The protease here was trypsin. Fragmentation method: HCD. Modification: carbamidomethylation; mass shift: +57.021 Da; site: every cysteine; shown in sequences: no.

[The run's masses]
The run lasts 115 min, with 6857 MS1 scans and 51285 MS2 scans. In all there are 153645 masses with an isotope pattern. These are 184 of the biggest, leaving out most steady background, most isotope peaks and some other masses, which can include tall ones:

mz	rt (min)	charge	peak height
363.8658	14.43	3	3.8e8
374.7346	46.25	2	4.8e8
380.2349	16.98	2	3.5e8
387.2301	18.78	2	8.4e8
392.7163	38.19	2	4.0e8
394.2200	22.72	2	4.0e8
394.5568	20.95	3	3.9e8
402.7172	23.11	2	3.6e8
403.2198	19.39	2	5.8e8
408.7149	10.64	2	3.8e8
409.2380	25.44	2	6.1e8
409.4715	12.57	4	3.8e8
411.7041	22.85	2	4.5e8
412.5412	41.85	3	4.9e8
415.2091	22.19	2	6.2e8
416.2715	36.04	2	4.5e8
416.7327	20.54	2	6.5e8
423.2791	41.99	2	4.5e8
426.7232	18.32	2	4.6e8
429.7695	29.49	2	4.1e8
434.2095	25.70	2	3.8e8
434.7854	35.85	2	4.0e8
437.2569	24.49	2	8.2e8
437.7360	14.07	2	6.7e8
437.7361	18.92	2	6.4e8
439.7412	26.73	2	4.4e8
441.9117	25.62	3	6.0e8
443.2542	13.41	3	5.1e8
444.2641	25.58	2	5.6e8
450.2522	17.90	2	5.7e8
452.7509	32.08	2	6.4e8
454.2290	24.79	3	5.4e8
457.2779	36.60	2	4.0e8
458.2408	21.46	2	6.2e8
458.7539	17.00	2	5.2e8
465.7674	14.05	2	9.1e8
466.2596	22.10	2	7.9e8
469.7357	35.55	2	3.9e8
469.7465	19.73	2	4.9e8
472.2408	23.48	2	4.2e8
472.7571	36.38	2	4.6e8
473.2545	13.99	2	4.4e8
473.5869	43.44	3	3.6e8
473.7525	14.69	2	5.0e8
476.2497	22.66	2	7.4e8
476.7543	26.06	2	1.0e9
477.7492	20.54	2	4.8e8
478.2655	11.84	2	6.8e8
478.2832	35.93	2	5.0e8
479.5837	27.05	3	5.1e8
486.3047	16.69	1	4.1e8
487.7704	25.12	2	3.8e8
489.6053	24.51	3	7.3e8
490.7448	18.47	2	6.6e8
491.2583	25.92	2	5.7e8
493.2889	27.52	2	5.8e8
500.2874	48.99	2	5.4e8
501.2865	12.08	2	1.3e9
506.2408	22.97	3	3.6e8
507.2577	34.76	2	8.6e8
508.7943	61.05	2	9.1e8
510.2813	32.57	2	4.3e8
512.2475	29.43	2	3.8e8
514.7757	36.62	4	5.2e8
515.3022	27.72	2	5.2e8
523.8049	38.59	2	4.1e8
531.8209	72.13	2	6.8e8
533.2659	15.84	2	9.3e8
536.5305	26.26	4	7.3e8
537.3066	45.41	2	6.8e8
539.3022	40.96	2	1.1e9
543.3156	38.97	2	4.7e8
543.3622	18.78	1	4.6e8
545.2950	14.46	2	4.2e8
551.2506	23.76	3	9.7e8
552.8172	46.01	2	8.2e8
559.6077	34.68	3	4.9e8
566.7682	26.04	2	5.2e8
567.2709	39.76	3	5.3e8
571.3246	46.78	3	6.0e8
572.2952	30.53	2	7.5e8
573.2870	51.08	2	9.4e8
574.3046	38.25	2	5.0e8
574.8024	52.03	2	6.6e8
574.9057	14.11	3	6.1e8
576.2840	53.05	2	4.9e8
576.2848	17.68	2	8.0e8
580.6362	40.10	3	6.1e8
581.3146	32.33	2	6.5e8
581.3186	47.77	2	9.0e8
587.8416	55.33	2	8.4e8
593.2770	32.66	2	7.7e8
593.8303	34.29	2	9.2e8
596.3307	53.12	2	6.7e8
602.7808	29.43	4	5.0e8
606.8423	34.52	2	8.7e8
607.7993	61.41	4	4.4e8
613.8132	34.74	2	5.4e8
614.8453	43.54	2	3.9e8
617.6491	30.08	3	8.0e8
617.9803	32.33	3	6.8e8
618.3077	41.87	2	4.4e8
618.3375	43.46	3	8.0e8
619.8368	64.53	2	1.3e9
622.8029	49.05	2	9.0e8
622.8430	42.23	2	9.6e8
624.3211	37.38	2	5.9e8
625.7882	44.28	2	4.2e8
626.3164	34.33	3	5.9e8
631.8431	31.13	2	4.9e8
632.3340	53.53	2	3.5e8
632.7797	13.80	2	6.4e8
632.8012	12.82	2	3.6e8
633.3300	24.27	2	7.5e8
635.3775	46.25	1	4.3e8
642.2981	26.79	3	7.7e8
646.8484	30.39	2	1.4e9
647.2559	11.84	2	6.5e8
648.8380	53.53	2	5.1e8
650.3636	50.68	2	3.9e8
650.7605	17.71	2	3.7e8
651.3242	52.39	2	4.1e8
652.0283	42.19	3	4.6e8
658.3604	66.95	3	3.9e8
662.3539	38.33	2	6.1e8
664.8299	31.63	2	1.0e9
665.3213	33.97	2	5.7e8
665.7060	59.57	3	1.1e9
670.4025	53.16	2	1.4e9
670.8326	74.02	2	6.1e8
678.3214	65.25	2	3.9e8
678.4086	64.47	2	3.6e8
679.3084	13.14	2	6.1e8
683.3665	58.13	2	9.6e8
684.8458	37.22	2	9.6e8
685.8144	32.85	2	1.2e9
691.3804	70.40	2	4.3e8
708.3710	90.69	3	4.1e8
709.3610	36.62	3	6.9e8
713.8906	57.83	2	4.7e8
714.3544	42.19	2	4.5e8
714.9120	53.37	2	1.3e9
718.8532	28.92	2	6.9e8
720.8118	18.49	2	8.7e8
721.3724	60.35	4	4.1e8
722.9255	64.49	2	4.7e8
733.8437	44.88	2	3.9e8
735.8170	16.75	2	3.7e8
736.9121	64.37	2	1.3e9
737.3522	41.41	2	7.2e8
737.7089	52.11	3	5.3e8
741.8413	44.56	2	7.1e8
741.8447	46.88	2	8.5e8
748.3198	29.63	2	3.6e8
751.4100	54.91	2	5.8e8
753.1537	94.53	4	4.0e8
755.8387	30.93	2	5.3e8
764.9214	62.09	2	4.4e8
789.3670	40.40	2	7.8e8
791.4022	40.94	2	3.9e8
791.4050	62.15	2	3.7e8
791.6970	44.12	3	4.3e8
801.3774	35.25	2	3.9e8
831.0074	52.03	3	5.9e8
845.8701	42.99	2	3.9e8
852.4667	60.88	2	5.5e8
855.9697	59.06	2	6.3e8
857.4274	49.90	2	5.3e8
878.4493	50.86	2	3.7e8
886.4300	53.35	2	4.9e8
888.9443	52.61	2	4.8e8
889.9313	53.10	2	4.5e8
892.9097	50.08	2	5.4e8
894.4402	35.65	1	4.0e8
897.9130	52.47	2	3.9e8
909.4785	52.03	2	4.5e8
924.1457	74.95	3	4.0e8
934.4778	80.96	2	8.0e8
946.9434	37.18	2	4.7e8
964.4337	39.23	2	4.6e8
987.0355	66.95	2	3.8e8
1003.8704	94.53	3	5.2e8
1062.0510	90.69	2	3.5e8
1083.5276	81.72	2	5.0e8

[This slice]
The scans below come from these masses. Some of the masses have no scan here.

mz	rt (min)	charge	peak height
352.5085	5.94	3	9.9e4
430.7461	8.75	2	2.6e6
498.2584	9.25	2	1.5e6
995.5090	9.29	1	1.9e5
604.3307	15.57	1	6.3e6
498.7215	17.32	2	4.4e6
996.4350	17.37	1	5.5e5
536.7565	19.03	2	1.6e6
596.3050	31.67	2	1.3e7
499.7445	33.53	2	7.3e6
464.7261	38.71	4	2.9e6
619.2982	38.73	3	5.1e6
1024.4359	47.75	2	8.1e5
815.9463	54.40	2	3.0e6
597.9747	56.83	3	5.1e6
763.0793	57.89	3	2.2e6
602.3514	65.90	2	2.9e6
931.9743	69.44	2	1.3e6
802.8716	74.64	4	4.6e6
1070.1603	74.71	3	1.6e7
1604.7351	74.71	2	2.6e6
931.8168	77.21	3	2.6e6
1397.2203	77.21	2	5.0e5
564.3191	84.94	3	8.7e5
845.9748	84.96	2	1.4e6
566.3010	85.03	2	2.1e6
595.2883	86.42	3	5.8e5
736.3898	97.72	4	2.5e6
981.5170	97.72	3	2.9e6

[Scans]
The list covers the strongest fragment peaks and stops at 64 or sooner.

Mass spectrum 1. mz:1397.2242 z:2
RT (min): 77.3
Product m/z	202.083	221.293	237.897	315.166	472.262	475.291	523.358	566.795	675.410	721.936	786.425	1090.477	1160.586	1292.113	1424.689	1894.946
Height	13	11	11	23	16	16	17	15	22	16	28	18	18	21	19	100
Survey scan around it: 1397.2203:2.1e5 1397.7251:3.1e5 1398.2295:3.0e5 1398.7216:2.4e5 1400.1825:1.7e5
Top hit: SNLIGMGIIPFQYQAGQNADSLGLTGK
Posterior probability: 90%
Marked peaks:
b2: 202.083
b3: 315.166
y5: 475.291
y7: 675.410
b8: 786.425
y12: 1160.586
y18: 1894.946

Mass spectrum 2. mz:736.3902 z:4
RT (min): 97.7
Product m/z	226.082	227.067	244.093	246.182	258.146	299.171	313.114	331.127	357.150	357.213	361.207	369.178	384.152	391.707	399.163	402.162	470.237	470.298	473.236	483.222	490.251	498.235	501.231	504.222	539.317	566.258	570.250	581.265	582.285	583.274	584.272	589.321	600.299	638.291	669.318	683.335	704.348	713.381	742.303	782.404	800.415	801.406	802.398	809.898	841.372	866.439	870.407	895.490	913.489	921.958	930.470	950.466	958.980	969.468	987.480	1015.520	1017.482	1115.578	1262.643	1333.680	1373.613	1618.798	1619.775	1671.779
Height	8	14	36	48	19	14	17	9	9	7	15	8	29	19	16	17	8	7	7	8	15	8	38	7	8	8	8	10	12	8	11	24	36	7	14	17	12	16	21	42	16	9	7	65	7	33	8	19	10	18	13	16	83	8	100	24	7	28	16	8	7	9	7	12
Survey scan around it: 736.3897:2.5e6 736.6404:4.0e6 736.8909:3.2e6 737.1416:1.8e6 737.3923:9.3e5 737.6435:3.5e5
Top hit: DQSAVVLSLLGQLGNNAFKPWDVEDVK
Posterior probability: 99%
Marked peaks:
b2-18: 226.082
b2-17: 227.067
b2: 244.093
y2: 246.182
int(SAV): 258.146
int(LGQ): 299.171
b3-18: 313.114
b3: 331.127
int(GNNA): 357.150
int(SAVV): 357.213
y3: 361.207
b4-18: 384.152
b4: 402.162
a5: 473.236
b5-18: 483.222
y4: 490.251
int(PWDV): 498.235
b5: 501.231
b6-18: 582.285
b6-17: 583.274
y5: 589.321
b6: 600.299
y6: 704.348
b7: 713.381
int(PWDVED): 742.303
b8-18: 782.404
b8: 800.415
y14^2: 809.898
y15^2: 866.439
b9-18: 895.490
y16-17^2: 921.958
y16^2: 930.470
y17-17^2: 950.466
y17^2: 958.980
y8-18: 969.468
y8: 987.480
y18^2: 1015.520
y9: 1115.578
y10: 1262.643
y11: 1333.680
y14: 1618.798

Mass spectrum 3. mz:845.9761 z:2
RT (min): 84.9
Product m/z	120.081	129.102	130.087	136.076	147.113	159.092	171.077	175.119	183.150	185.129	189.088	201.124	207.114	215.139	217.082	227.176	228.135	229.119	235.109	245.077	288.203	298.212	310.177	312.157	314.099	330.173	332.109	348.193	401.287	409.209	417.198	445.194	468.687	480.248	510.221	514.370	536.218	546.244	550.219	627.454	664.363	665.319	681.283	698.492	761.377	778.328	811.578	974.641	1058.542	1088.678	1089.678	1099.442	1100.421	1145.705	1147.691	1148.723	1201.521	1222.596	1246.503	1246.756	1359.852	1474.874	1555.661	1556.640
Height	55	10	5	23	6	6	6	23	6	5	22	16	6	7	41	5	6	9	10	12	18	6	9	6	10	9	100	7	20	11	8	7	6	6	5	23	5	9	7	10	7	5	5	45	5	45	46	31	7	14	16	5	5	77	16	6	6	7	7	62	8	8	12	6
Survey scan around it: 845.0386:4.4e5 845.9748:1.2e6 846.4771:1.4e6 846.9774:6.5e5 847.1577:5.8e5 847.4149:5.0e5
Top hit: SEDLTGNYIALLILR
Posterior probability: 99%
Marked peaks:
imm(Y): 136.076
y1: 175.119
int(IA): 185.129
a2: 189.088
int(DL-28): 201.124
int(LT): 215.139
b2: 217.082
int(LL): 227.176
int(DL): 229.119
int(ED): 245.077
y2: 288.203
int(IAL): 298.212
b3-18: 314.099
b3: 332.109
int(YIA): 348.193
y3: 401.287
a4: 417.198
b4: 445.194
y4: 514.370
b5: 546.244
y5: 627.454
y6: 698.492
y7: 811.578
y8: 974.641
y9: 1088.678
y9 M+1: 1089.678
y10: 1145.705
y11: 1246.756
y13: 1474.874

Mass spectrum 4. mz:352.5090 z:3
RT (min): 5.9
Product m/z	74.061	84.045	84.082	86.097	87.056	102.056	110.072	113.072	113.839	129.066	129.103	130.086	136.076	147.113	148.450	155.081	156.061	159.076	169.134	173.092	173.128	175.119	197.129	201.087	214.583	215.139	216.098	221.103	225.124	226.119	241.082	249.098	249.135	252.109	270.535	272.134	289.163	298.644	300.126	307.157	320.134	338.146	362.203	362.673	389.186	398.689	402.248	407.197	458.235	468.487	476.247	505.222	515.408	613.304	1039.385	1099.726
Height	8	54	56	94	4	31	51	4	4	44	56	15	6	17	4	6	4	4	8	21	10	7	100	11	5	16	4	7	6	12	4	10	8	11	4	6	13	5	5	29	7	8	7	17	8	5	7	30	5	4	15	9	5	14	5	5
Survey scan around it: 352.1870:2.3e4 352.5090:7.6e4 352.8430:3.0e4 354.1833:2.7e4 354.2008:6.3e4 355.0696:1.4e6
Top hit: EIAEHNTNK
Posterior probability: 99%
Marked peaks:
y1^2: 74.061
imm(E-18): 84.045
imm(K-17): 84.082
imm(L/I): 86.097
imm(N): 87.056
a1: 102.056
imm(H): 110.072
y1-18: 129.103
y1-17: 130.086
y1: 147.113
y3-17^2: 173.092
int(AE): 201.087
a2: 215.139
int(NT): 216.098
b2-18: 225.124
int(HN): 252.109
y5-17^2: 298.644
y5^2: 307.157
int(AEH-18): 320.134
int(AEH): 338.146
y3: 362.203
y6-18^2: 362.673
y7^2: 407.197
y4-18: 458.235
y4: 476.247
y5: 613.304

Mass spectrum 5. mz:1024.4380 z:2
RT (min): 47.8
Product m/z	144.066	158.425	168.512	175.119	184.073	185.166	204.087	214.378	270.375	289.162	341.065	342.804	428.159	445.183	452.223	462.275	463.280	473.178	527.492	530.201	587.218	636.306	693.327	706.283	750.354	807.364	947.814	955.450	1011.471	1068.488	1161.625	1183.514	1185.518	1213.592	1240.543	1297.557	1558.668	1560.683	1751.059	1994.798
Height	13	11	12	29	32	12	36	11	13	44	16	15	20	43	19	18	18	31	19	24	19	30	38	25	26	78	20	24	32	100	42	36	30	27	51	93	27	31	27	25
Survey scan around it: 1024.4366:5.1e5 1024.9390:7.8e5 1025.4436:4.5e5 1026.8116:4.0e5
Top hit: GGFGGNGGFGGN(+0.98)GGFGGGPSYGGR
Posterior probability: 99%
Marked peaks:
y1: 175.119
y3: 289.162
y4: 452.223
b6-17: 473.178
b7-17: 530.201
b8-17: 587.218
y6: 636.306
y7: 693.327
y8: 750.354
y11: 1011.471
y12: 1068.488
y13: 1183.514
y14: 1240.543
y15: 1297.557
y18: 1558.668

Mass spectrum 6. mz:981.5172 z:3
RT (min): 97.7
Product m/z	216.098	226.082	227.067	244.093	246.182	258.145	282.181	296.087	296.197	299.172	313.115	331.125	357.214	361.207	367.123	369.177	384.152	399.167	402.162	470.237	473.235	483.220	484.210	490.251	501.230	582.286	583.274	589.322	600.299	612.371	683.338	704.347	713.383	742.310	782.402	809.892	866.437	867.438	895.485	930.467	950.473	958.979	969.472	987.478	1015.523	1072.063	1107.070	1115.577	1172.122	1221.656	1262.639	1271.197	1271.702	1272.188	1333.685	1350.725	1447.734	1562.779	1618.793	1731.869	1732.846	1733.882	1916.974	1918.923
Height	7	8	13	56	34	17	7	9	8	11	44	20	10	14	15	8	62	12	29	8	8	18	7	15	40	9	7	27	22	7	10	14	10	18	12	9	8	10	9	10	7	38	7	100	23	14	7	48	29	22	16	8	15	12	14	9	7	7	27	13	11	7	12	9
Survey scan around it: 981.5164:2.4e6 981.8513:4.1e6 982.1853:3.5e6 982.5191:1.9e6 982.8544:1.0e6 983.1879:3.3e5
Same neutral mass as scan 2, at another charge and at about the same time. Shared peaks include scan 2's y10, y11, y14, y14^2, y15^2, y16^2, y17^2 and y18^2.
Top hit: DQSAVVLSLLGQLGNNAFKPWDVEDVK
Posterior probability: 99%
Marked peaks:
a2: 216.098
b2-18: 226.082
b2-17: 227.067
b2: 244.093
y2: 246.182
int(SAV): 258.145
int(LGQ): 299.172
b3-18: 313.115
b3: 331.125
int(SAVV): 357.214
y3: 361.207
b4-18: 384.152
int(PWD): 399.167
b4: 402.162
a5: 473.235
b5-18: 483.220
y4: 490.251
b5: 501.230
b6-18: 582.286
b6-17: 583.274
y5: 589.322
b6: 600.299
y6: 704.347
b7: 713.383
int(PWDVED): 742.310
b8-18: 782.402
y14^2: 809.892
y15^2: 866.437
b9-18: 895.485
y16^2: 930.467
y17-17^2: 950.473
y17^2: 958.979
y8-18: 969.472
y8: 987.478
y18^2: 1015.523
y19^2: 1072.063
y20-17^2: 1107.070
y9: 1115.577
y21^2: 1172.122
y22^2: 1221.656
y10: 1262.639
y23^2: 1271.197
y23^2 M+1: 1271.702
y11: 1333.685
y12: 1447.734
y14: 1618.793
y15: 1731.869

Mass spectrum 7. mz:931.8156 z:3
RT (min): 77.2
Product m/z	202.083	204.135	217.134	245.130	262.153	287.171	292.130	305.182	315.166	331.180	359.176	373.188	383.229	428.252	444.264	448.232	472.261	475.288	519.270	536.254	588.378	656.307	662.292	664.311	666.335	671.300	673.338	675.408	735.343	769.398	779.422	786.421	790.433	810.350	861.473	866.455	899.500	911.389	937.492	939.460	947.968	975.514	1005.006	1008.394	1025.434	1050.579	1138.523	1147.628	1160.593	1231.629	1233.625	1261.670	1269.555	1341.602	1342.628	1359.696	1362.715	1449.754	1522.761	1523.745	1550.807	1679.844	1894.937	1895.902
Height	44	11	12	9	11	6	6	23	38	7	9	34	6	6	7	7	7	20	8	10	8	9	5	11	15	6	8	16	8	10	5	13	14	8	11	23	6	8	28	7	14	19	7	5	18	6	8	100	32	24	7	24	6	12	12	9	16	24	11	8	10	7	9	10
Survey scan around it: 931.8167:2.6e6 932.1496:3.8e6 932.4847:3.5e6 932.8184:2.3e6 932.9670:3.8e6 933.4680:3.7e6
The same neutral mass as scan 1, in a different charge state and at about the same time. Recurring here: scan 1's b2, b3, b8, y5, y7, y12 and y18.
Top hit: SNLIGMGIIPFQYQAGQNADSLGLTGK
Posterior probability: 99%
Marked peaks:
b2: 202.083
y2: 204.135
int(PF-28): 217.134
int(PF): 245.130
a3: 287.171
int(QY): 292.130
y3: 305.182
b3: 315.166
int(IGMG): 359.176
int(PFQ): 373.188
b4: 428.252
y5: 475.288
int(PFQY): 536.254
y6: 588.378
b7-17: 656.307
int(PFQYQ): 664.311
b7: 673.338
y7: 675.408
b8-17: 769.398
b8: 786.421
y8: 790.433
y9: 861.473
b9: 899.500
y18-17^2: 939.460
y18^2: 947.968
y10: 975.514
y12: 1160.593
y13: 1231.629
y14: 1359.696
y15: 1522.761
y18: 1894.937

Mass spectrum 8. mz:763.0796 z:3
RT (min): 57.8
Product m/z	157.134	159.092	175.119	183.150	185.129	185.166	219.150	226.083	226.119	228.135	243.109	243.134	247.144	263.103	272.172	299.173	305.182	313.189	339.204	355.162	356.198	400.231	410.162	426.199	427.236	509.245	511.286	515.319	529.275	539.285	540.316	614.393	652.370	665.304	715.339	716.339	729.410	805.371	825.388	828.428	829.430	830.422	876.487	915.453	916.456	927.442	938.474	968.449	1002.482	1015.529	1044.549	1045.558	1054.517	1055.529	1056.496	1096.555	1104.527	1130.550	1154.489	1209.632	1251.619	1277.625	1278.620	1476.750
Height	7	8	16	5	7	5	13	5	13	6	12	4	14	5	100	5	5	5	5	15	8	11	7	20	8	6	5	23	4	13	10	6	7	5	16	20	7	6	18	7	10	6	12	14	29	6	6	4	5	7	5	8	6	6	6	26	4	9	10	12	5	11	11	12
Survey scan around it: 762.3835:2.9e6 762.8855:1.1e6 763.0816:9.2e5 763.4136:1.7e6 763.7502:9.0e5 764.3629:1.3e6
Top hit: ALQNLPQEAILPLQYHADPR
Posterior probability: 90%
Marked peaks:
a2: 157.134
y1: 175.119
b2: 185.129
y2: 272.172
b3: 313.189
int(LPQ): 339.204
int(PQE): 355.162
int(PQEA): 426.199
int(PQEAI): 539.285
b5: 540.316
int(PQEAIL): 652.370
y9: 1096.555
y10: 1209.632
Probably co-isolated: VFFDVSIGEEPAGR, 2+, precursor 761.88. Ions: b2 247.144, y4 400.231, y5 529.275, y7 715.339, y8 828.428, y9 915.453

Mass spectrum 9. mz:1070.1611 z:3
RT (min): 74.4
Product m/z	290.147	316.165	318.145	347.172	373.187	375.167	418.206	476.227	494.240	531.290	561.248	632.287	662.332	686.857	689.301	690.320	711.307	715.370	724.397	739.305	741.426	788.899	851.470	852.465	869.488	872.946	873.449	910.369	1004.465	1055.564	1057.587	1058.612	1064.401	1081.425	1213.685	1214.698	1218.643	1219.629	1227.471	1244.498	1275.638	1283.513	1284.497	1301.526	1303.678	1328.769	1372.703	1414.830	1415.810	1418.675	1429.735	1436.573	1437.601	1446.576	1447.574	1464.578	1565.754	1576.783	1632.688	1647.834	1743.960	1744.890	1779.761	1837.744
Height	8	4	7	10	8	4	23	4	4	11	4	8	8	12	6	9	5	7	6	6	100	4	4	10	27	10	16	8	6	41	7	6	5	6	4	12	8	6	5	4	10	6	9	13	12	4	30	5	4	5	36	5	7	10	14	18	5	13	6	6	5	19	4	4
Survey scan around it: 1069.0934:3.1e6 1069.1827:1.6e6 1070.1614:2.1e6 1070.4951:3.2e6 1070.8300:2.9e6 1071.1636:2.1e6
Top hit: PSYGGGGYGNGGGYGYPAFGPGYWQPLIQDR
Posterior probability: 99%
Marked peaks:
y2: 290.147
int(PAF): 316.165
int(GYP): 318.145
int(PAFG): 373.187
int(GPGY): 375.167
y3: 418.206
y4: 531.290
int(PGYWQ): 632.287
y11^2: 686.857
a8: 711.307
y12^2: 715.370
y6-17: 724.397
b8: 739.305
y6: 741.426
y13^2: 788.899
y7-18: 851.470
y7-17: 852.465
y7: 869.488
y15^2: 872.946
y15^2 M+1: 873.449
b10: 910.369
y8: 1055.564
b13-17: 1064.401
b13: 1081.425
y9: 1218.643
b14-17: 1227.471
b14: 1244.498
y10: 1275.638
b15-18: 1283.513
b15-17: 1284.497
b15: 1301.526
y11: 1372.703
y12: 1429.735
b16-18: 1446.576
b16-17: 1447.574
b16: 1464.578
y13: 1576.783
b18: 1632.688
y14: 1647.834
y15: 1744.890
b19: 1779.761

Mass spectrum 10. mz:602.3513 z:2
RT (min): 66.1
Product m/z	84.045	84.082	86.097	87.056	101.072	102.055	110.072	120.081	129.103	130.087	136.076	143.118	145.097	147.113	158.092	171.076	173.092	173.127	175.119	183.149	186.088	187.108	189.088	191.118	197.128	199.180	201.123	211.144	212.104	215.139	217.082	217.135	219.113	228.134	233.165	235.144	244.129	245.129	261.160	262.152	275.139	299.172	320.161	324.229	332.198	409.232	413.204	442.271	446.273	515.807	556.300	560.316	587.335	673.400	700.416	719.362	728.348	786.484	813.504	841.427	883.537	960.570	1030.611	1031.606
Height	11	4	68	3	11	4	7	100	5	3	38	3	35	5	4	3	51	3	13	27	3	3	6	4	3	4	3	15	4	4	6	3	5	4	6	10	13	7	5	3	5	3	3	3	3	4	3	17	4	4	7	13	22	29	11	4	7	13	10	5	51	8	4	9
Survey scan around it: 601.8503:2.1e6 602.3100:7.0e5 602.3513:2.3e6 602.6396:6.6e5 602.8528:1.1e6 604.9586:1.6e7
Top hit: TAAFLLPIMAR
Posterior probability: 90%
Marked peaks:
imm(L/I): 86.097
imm(F): 120.081
a2: 145.097
y1-17: 158.092
b2: 173.092
y1: 175.119
int(LP-28): 183.149
int(AF-28): 191.118
int(LP): 211.144
int(AF): 219.113
int(FL-28): 233.165
b3: 244.129
int(FL): 261.160
int(LLP): 324.229
int(AFL): 332.198
y5: 587.335
y6: 700.416
y7: 813.504
y8: 960.570
y9: 1031.606

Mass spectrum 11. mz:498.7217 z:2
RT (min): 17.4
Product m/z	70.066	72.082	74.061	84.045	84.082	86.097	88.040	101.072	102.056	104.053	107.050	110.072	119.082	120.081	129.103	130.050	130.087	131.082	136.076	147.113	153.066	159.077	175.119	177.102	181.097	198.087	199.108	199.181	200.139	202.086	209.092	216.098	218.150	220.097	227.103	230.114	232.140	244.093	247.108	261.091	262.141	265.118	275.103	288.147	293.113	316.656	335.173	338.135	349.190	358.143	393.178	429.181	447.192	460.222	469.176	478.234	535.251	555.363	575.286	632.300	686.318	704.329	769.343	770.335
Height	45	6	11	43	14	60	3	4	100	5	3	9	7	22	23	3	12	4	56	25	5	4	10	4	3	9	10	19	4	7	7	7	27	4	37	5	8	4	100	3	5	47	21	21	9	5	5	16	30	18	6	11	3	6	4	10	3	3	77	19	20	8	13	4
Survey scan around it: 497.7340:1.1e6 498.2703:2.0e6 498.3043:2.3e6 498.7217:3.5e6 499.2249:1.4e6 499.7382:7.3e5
Top hit: EYEPEMAK
Posterior probability: 99%
Marked peaks:
imm(P): 70.066
imm(E-18): 84.045
imm(K-17): 84.082
a1: 102.056
imm(M): 104.053
y1-18: 129.103
y1-17: 130.087
imm(Y): 136.076
y1: 147.113
int(EP-28): 199.108
y2-18: 200.139
int(EP-18): 209.092
y2: 218.150
int(EP): 227.103
int(EM): 261.091
a2: 265.118
b2-18: 275.103
y5^2: 288.147
b2: 293.113
y3: 349.190
int(PEM): 358.143
int(PEMA): 429.181
y4-18: 460.222
y4: 478.234
y5: 575.286
y6-18: 686.318
y6: 704.329

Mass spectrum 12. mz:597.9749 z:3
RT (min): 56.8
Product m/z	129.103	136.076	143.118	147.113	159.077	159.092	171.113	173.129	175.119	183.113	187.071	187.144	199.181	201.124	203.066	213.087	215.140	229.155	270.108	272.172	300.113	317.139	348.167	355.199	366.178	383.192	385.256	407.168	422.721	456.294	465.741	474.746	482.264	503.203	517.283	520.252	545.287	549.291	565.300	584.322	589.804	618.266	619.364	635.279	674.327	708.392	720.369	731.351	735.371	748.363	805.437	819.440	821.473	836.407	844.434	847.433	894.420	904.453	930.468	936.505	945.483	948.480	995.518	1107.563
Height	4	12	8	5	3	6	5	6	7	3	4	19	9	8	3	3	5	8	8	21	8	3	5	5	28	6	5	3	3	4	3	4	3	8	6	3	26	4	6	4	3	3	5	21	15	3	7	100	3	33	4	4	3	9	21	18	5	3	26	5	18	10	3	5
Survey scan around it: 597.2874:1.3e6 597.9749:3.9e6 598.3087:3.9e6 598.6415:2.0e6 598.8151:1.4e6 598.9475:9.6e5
Top hit: DIHPGDLVTIGECRPL
Posterior probability: 99%
Marked peaks:
int(IG-28): 143.118
int(GE-28): 159.077
int(IG): 171.113
int(GE): 187.071
int(TI-28): 187.144
a2: 201.124
int(TI): 215.140
y2: 229.155
int(PGD): 270.108
int(CR): 317.139
b3-18: 348.167
b3: 366.178
int(PGDL): 383.192
y3: 385.256
int(HPGD): 407.168
y7^2: 422.721
b9-18^2: 465.741
b9^2: 474.746
int(PGDLV): 482.264
int(GECR): 503.203
b5: 520.252
y4: 545.287
b6: 635.279
y5: 674.327
a7: 720.369
y6: 731.351
b7: 748.363
a8: 819.440
y7: 844.434
b8: 847.433
b9-18: 930.468
y8: 945.483
b9: 948.480

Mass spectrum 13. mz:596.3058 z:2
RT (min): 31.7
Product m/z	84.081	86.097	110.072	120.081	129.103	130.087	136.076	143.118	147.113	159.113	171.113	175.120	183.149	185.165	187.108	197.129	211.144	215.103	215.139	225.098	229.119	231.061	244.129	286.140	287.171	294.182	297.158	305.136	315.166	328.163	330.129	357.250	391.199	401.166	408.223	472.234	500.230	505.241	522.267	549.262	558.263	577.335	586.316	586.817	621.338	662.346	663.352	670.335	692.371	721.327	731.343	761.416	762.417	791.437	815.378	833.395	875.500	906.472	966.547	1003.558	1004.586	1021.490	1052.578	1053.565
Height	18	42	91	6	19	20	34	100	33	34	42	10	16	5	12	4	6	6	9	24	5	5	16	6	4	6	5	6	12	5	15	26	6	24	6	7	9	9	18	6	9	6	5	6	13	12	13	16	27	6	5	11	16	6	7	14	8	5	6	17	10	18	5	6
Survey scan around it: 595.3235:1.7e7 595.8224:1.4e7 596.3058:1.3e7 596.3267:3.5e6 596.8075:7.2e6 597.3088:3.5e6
Top hit: AVDDVAVNNFK
Posterior probability: 99%
Marked peaks:
imm(K-17): 84.081
imm(F): 120.081
y1-18: 129.103
y1-17: 130.087
a2: 143.118
y1: 147.113
b2: 171.113
b3: 286.140
y2: 294.182
int(VNN): 328.163
int(VDD): 330.129
y3-17: 391.199
b4: 401.166
y3: 408.223
b5: 500.230
y4-17: 505.241
y4: 522.267
y5: 621.338
b7: 670.335
y6: 692.371
y7: 791.437
y8: 906.472
y9: 1021.490

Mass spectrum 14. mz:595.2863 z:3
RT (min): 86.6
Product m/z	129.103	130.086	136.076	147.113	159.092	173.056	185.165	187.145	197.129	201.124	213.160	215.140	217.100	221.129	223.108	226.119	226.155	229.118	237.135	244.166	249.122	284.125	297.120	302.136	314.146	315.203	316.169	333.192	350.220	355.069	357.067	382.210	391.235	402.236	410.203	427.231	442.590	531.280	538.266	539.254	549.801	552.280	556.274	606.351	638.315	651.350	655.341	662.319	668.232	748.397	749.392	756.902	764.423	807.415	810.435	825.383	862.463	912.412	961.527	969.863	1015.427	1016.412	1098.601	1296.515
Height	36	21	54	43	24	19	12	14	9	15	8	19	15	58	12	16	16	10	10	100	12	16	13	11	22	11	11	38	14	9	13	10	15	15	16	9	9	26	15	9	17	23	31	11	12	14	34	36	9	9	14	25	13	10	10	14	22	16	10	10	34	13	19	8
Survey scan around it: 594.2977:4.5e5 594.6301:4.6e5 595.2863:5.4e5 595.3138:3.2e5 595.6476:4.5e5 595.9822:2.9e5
Top hit: no reliable match

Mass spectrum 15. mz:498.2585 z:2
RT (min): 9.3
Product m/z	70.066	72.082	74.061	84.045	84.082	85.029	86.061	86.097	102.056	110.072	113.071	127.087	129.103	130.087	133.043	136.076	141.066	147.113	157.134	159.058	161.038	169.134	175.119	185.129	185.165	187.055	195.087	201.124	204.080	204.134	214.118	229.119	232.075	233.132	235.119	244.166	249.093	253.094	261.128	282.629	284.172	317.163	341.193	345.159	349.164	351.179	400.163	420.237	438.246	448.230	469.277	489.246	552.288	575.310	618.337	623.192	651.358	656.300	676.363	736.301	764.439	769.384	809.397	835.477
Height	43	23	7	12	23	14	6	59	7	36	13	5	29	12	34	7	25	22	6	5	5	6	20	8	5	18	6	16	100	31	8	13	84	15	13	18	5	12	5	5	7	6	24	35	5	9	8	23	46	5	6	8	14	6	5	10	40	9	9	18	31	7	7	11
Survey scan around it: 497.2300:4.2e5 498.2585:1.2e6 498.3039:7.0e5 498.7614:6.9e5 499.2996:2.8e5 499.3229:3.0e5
Top hit: CAIVNPHGK
Posterior probability: 99%
Marked peaks:
imm(P): 70.066
imm(V): 72.082
imm(K-17): 84.082
imm(L/I): 86.097
imm(H): 110.072
y1-18: 129.103
y1-17: 130.087
a1: 133.043
y1: 147.113
int(AI-28): 157.134
int(AI): 185.129
int(HG): 195.087
a2: 204.080
y2: 204.134
int(VN): 214.118
b2: 232.075
int(PH): 235.119
a3: 317.163
y3: 341.193
b3: 345.159
int(NPH): 349.164
y4-18: 420.237
y4: 438.246
int(VNPH): 448.230
y5: 552.288
y6: 651.358
y7: 764.439
y8: 835.477

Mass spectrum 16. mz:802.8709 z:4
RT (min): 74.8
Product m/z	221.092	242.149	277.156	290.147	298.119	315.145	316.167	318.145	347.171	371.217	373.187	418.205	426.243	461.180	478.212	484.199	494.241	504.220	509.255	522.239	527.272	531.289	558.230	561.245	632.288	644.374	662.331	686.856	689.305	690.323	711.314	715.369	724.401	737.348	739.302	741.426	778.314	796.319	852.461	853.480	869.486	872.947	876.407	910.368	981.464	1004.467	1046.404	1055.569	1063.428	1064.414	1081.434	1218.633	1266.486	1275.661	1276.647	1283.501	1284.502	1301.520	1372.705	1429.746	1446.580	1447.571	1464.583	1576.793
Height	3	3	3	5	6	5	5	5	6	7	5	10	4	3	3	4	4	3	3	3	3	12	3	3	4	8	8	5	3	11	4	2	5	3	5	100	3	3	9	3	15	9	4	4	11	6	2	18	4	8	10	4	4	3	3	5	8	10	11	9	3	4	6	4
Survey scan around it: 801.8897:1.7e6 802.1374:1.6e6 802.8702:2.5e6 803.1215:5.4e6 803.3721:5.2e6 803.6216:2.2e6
Same neutral mass as scan 9, at another charge and at about the same time. The peaks in common include that scan's y8, y9, y10, y11, y11^2, y12^2, y13 and y15^2.
Top hit: PSYGGGGYGNGGGYGYPAFGPGYWQPLIQDR
Posterior probability: 99%
Marked peaks:
int(YG): 221.092
int(IQ): 242.149
y2: 290.147
int(WQ): 315.145
int(PAF): 316.167
int(GYP): 318.145
y6^2: 371.217
int(PAFG): 373.187
y3: 418.205
y7-18^2: 426.243
int(YWQ): 478.212
y4: 531.289
b7-18: 558.230
int(PGYWQ): 632.288
y5: 644.374
y11^2: 686.856
a8: 711.314
y12^2: 715.369
y6-17: 724.401
b8: 739.302
y6: 741.426
b9-18: 778.314
y7-17: 852.461
y7: 869.486
y15^2: 872.947
b10: 910.368
y8: 1055.569
b13-18: 1063.428
b13-17: 1064.414
b13: 1081.434
y9: 1218.633
y10: 1275.661
b15-18: 1283.501
b15-17: 1284.502
b15: 1301.520
y11: 1372.705
b16-18: 1446.580
b16-18 M+1: 1447.571
b16: 1464.583
y13: 1576.793

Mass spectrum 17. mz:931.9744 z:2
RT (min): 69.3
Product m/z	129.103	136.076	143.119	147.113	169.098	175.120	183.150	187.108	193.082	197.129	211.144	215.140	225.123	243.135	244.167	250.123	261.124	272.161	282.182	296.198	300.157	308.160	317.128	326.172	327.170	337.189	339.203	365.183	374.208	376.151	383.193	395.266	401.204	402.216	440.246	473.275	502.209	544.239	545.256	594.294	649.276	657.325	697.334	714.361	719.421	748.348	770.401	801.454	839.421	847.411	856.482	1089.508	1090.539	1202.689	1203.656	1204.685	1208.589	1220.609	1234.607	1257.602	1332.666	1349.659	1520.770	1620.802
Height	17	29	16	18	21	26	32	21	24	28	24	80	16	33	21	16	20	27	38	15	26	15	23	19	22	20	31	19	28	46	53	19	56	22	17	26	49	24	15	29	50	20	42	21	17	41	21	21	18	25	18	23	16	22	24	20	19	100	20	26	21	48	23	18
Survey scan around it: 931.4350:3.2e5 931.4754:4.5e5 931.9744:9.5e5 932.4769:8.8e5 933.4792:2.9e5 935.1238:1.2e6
Top hit: no peptide assigned

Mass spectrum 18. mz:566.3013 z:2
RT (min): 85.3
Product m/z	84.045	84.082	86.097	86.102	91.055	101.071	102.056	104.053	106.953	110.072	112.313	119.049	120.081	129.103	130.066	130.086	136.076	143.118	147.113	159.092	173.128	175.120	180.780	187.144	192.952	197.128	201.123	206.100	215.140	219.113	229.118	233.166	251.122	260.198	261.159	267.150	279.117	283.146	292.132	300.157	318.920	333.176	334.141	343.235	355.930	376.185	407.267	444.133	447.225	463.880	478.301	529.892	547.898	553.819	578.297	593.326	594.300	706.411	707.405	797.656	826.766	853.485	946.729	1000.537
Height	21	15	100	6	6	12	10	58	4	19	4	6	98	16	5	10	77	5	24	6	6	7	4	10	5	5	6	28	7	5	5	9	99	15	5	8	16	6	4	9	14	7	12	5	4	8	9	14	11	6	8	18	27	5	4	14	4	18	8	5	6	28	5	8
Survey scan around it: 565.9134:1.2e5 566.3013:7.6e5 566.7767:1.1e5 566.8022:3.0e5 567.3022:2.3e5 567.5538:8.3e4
Top hit: MFFLDAFLK
Posterior probability: 99%
Marked peaks:
imm(K-17): 84.082
imm(L/I): 86.097
imm(M): 104.053
imm(F): 120.081
y1-18: 129.103
y1-17: 130.086
y1: 147.113
int(LD-28): 201.123
int(AF): 219.113
int(LD): 229.118
int(FL-28): 233.166
a2: 251.122
y2: 260.198
int(FL): 261.159
b2: 279.117
int(LDA): 300.157
int(DAF): 334.141
int(FLD): 376.185
y3: 407.267
int(FLDA): 447.225
y4: 478.301
y5: 593.326
y6: 706.411
y7: 853.485
y8: 1000.537

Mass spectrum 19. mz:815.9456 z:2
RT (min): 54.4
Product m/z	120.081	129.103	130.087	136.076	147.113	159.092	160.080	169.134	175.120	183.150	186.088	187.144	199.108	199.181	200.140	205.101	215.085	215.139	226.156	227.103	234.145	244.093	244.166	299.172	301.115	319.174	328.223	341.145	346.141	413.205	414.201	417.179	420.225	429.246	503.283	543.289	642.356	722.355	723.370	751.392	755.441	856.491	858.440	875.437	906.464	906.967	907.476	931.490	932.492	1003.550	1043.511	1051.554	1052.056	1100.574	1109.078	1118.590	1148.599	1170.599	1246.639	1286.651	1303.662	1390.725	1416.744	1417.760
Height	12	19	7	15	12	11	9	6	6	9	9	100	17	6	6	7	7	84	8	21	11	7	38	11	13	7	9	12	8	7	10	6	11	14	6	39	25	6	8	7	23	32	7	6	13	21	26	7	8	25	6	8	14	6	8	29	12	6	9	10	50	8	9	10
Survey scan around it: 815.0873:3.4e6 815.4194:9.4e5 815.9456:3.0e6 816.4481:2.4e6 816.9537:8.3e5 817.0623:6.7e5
Top hit: TLIGQDFTLVNGGAPK
Posterior probability: 99%
Marked peaks:
imm(F): 120.081
y1-18: 129.103
y1-17: 130.087
y1: 147.113
int(GQ): 186.088
a2: 187.144
b2: 215.139
y2-18: 226.156
int(QD): 244.093
y2: 244.166
int(IGQ): 299.172
int(GQD): 301.115
b3: 328.223
int(IGQD): 414.201
y5: 429.246
y6: 543.289
y7: 642.356
y8: 755.441
y9: 856.491
b8-18: 858.440
y10: 1003.550
y11-18: 1100.574
y11: 1118.590
y12: 1246.639
y13-17: 1286.651
y13: 1303.662
y14: 1416.744
y14 M+1: 1417.760

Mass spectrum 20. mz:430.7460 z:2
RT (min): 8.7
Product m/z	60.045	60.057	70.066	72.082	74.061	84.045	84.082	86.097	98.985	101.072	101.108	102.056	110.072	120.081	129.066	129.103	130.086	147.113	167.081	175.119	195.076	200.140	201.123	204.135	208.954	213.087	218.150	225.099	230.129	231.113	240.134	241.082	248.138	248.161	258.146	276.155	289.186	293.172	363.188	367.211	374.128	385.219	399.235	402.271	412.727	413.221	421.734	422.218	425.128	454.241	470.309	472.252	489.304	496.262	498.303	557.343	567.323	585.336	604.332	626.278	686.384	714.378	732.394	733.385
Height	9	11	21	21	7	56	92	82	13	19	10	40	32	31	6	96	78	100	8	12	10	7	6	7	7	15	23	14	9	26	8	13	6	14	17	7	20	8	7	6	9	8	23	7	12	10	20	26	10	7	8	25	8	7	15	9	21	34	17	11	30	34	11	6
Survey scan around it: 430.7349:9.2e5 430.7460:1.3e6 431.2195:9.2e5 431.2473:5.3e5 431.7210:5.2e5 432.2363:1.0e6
Top hit: RLEVSEK
Posterior probability: 90%
Marked peaks:
imm(S): 60.045
imm(V): 72.082
imm(E-18): 84.045
imm(K-17): 84.082
imm(L/I): 86.097
imm(K): 101.108
imm(E): 102.056
y1-18: 129.103
y1-17: 130.086
y1: 147.113
y2-18: 258.146
y2: 276.155
b5^2: 293.172
y3: 363.188
b3: 399.235
a4: 470.309
b4: 498.303
a5: 557.343
b5-18: 567.323
b5: 585.336
a6: 686.384
b6: 714.378

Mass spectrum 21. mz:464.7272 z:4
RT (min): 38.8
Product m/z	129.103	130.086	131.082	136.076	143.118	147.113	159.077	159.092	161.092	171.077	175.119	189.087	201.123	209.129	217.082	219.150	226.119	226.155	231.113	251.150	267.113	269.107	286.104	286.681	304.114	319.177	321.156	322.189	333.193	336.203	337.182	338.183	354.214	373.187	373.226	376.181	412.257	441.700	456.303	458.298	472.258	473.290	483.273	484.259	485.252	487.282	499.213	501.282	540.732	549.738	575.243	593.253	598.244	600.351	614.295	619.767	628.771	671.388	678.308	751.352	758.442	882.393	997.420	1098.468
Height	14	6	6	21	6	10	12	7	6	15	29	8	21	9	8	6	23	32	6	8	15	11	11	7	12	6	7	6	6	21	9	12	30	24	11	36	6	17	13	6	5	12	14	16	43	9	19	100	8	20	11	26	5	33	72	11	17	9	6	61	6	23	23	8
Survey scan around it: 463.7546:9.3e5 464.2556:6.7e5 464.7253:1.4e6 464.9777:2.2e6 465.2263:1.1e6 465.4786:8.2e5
Top hit: KPQFVASTDMHEFYR
Posterior probability: 99%
Marked peaks:
int(AS-28): 131.082
imm(Y): 136.076
int(AS): 159.077
int(ST-28): 161.092
int(ST-18): 171.077
y1: 175.119
int(ST): 189.087
b2-17: 209.129
int(TD): 217.082
int(PQ): 226.119
b2: 226.155
int(MH): 269.107
int(STD-18): 286.104
int(STD): 304.114
y2-17: 321.156
y2: 338.183
b3: 354.214
int(PQF): 373.187
y5^2: 376.181
y6^2: 441.700
int(PQFV): 472.258
a4: 473.290
b4-18: 483.273
b4-17: 484.259
y3: 485.252
y7^2: 499.213
b4: 501.282
y8-18^2: 540.732
y8^2: 549.738
y9^2: 593.253
b5: 600.351
y4: 614.295
y10-18^2: 619.767
y10^2: 628.771
b6: 671.388
y11^2: 678.308
y5: 751.352
y6: 882.393
y7: 997.420
y8: 1098.468

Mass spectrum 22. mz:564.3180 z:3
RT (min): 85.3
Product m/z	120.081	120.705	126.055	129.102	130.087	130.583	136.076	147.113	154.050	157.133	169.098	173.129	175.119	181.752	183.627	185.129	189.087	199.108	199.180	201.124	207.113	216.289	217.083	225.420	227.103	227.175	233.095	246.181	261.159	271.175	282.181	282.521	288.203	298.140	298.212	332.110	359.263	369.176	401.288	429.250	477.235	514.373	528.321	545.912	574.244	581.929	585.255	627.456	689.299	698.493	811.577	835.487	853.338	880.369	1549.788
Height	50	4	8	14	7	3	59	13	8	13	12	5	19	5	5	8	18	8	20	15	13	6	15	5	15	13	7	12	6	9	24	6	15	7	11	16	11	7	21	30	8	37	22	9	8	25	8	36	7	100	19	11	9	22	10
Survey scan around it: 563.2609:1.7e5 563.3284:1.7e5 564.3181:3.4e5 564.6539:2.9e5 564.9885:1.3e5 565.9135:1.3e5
Same neutral mass as scan 3, at another charge and at about the same time. The peaks in common include scan 3's b3, y1, y2, y3, y4, y5, y6 and y7.
Top hit: SEDLTGNYIALLILR
Posterior probability: 99%
Marked peaks:
imm(Y): 136.076
int(IA-28): 157.133
y1: 175.119
int(IA): 185.129
a2: 189.087
int(LL-28): 199.180
b2: 217.083
int(LL): 227.175
y2-17: 271.175
y2: 288.203
int(IAL): 298.212
b3: 332.110
y3: 401.288
y4: 514.373
b6-18: 585.255
y5: 627.456
y6: 698.493
y7: 811.577
b8: 880.369

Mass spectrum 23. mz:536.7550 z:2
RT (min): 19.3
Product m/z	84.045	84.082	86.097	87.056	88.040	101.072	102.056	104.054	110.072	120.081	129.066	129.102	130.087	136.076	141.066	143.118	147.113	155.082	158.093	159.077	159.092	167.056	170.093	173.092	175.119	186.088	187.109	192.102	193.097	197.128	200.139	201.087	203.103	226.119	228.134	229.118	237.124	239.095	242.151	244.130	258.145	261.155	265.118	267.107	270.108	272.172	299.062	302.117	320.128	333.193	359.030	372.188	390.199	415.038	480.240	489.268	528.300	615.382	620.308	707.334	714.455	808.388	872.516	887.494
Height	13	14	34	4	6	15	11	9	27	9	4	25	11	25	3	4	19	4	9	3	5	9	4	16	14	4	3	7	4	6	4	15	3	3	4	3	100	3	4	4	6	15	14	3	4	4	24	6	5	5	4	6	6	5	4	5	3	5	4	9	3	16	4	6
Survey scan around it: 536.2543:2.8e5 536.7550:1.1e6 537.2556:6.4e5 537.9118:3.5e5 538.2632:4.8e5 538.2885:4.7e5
Top hit: TYTSMVENK
Posterior probability: 99%
Marked peaks:
imm(E-18): 84.045
imm(K-17): 84.082
imm(N): 87.056
imm(E): 102.056
imm(M): 104.054
y1-18: 129.102
y1-17: 130.087
imm(Y): 136.076
y1: 147.113
a2: 237.124
y2-17: 244.130
y2: 261.155
b2: 265.118
int(TSM-18): 302.117
int(TSM): 320.128
y3-18: 372.188
y3: 390.199
y4: 489.268
y5: 620.308
y6: 707.334
y7: 808.388

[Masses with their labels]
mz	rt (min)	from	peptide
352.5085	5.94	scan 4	EIAEHNTNK
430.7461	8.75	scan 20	RLEVSEK
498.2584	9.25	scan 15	CAIVNPHGK
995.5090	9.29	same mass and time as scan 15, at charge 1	CAIVNPHGK
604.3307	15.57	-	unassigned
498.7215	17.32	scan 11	EYEPEMAK
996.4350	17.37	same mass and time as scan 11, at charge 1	EYEPEMAK
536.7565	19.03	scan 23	TYTSMVENK
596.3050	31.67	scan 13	AVDDVAVNNFK
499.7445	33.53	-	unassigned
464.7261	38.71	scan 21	KPQFVASTDMHEFYR
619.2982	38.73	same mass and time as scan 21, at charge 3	KPQFVASTDMHEFYR
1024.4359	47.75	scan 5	GGFGGNGGFGGN(+0.98)GGFGGGPSYGGR
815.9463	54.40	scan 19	TLIGQDFTLVNGGAPK
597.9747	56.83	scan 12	DIHPGDLVTIGECRPL
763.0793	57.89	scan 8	ALQNLPQEAILPLQYHADPR
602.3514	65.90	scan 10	TAAFLLPIMAR
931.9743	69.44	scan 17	unassigned
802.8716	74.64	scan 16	PSYGGGGYGNGGGYGYPAFGPGYWQPLIQDR
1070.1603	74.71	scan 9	PSYGGGGYGNGGGYGYPAFGPGYWQPLIQDR
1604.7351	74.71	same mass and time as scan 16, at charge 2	PSYGGGGYGNGGGYGYPAFGPGYWQPLIQDR
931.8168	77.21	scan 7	SNLIGMGIIPFQYQAGQNADSLGLTGK
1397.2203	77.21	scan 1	SNLIGMGIIPFQYQAGQNADSLGLTGK
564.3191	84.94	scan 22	SEDLTGNYIALLILR
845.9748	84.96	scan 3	SEDLTGNYIALLILR
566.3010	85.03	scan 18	MFFLDAFLK
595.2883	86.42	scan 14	unassigned
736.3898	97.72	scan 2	DQSAVVLSLLGQLGNNAFKPWDVEDVK
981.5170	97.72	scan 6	DQSAVVLSLLGQLGNNAFKPWDVEDVK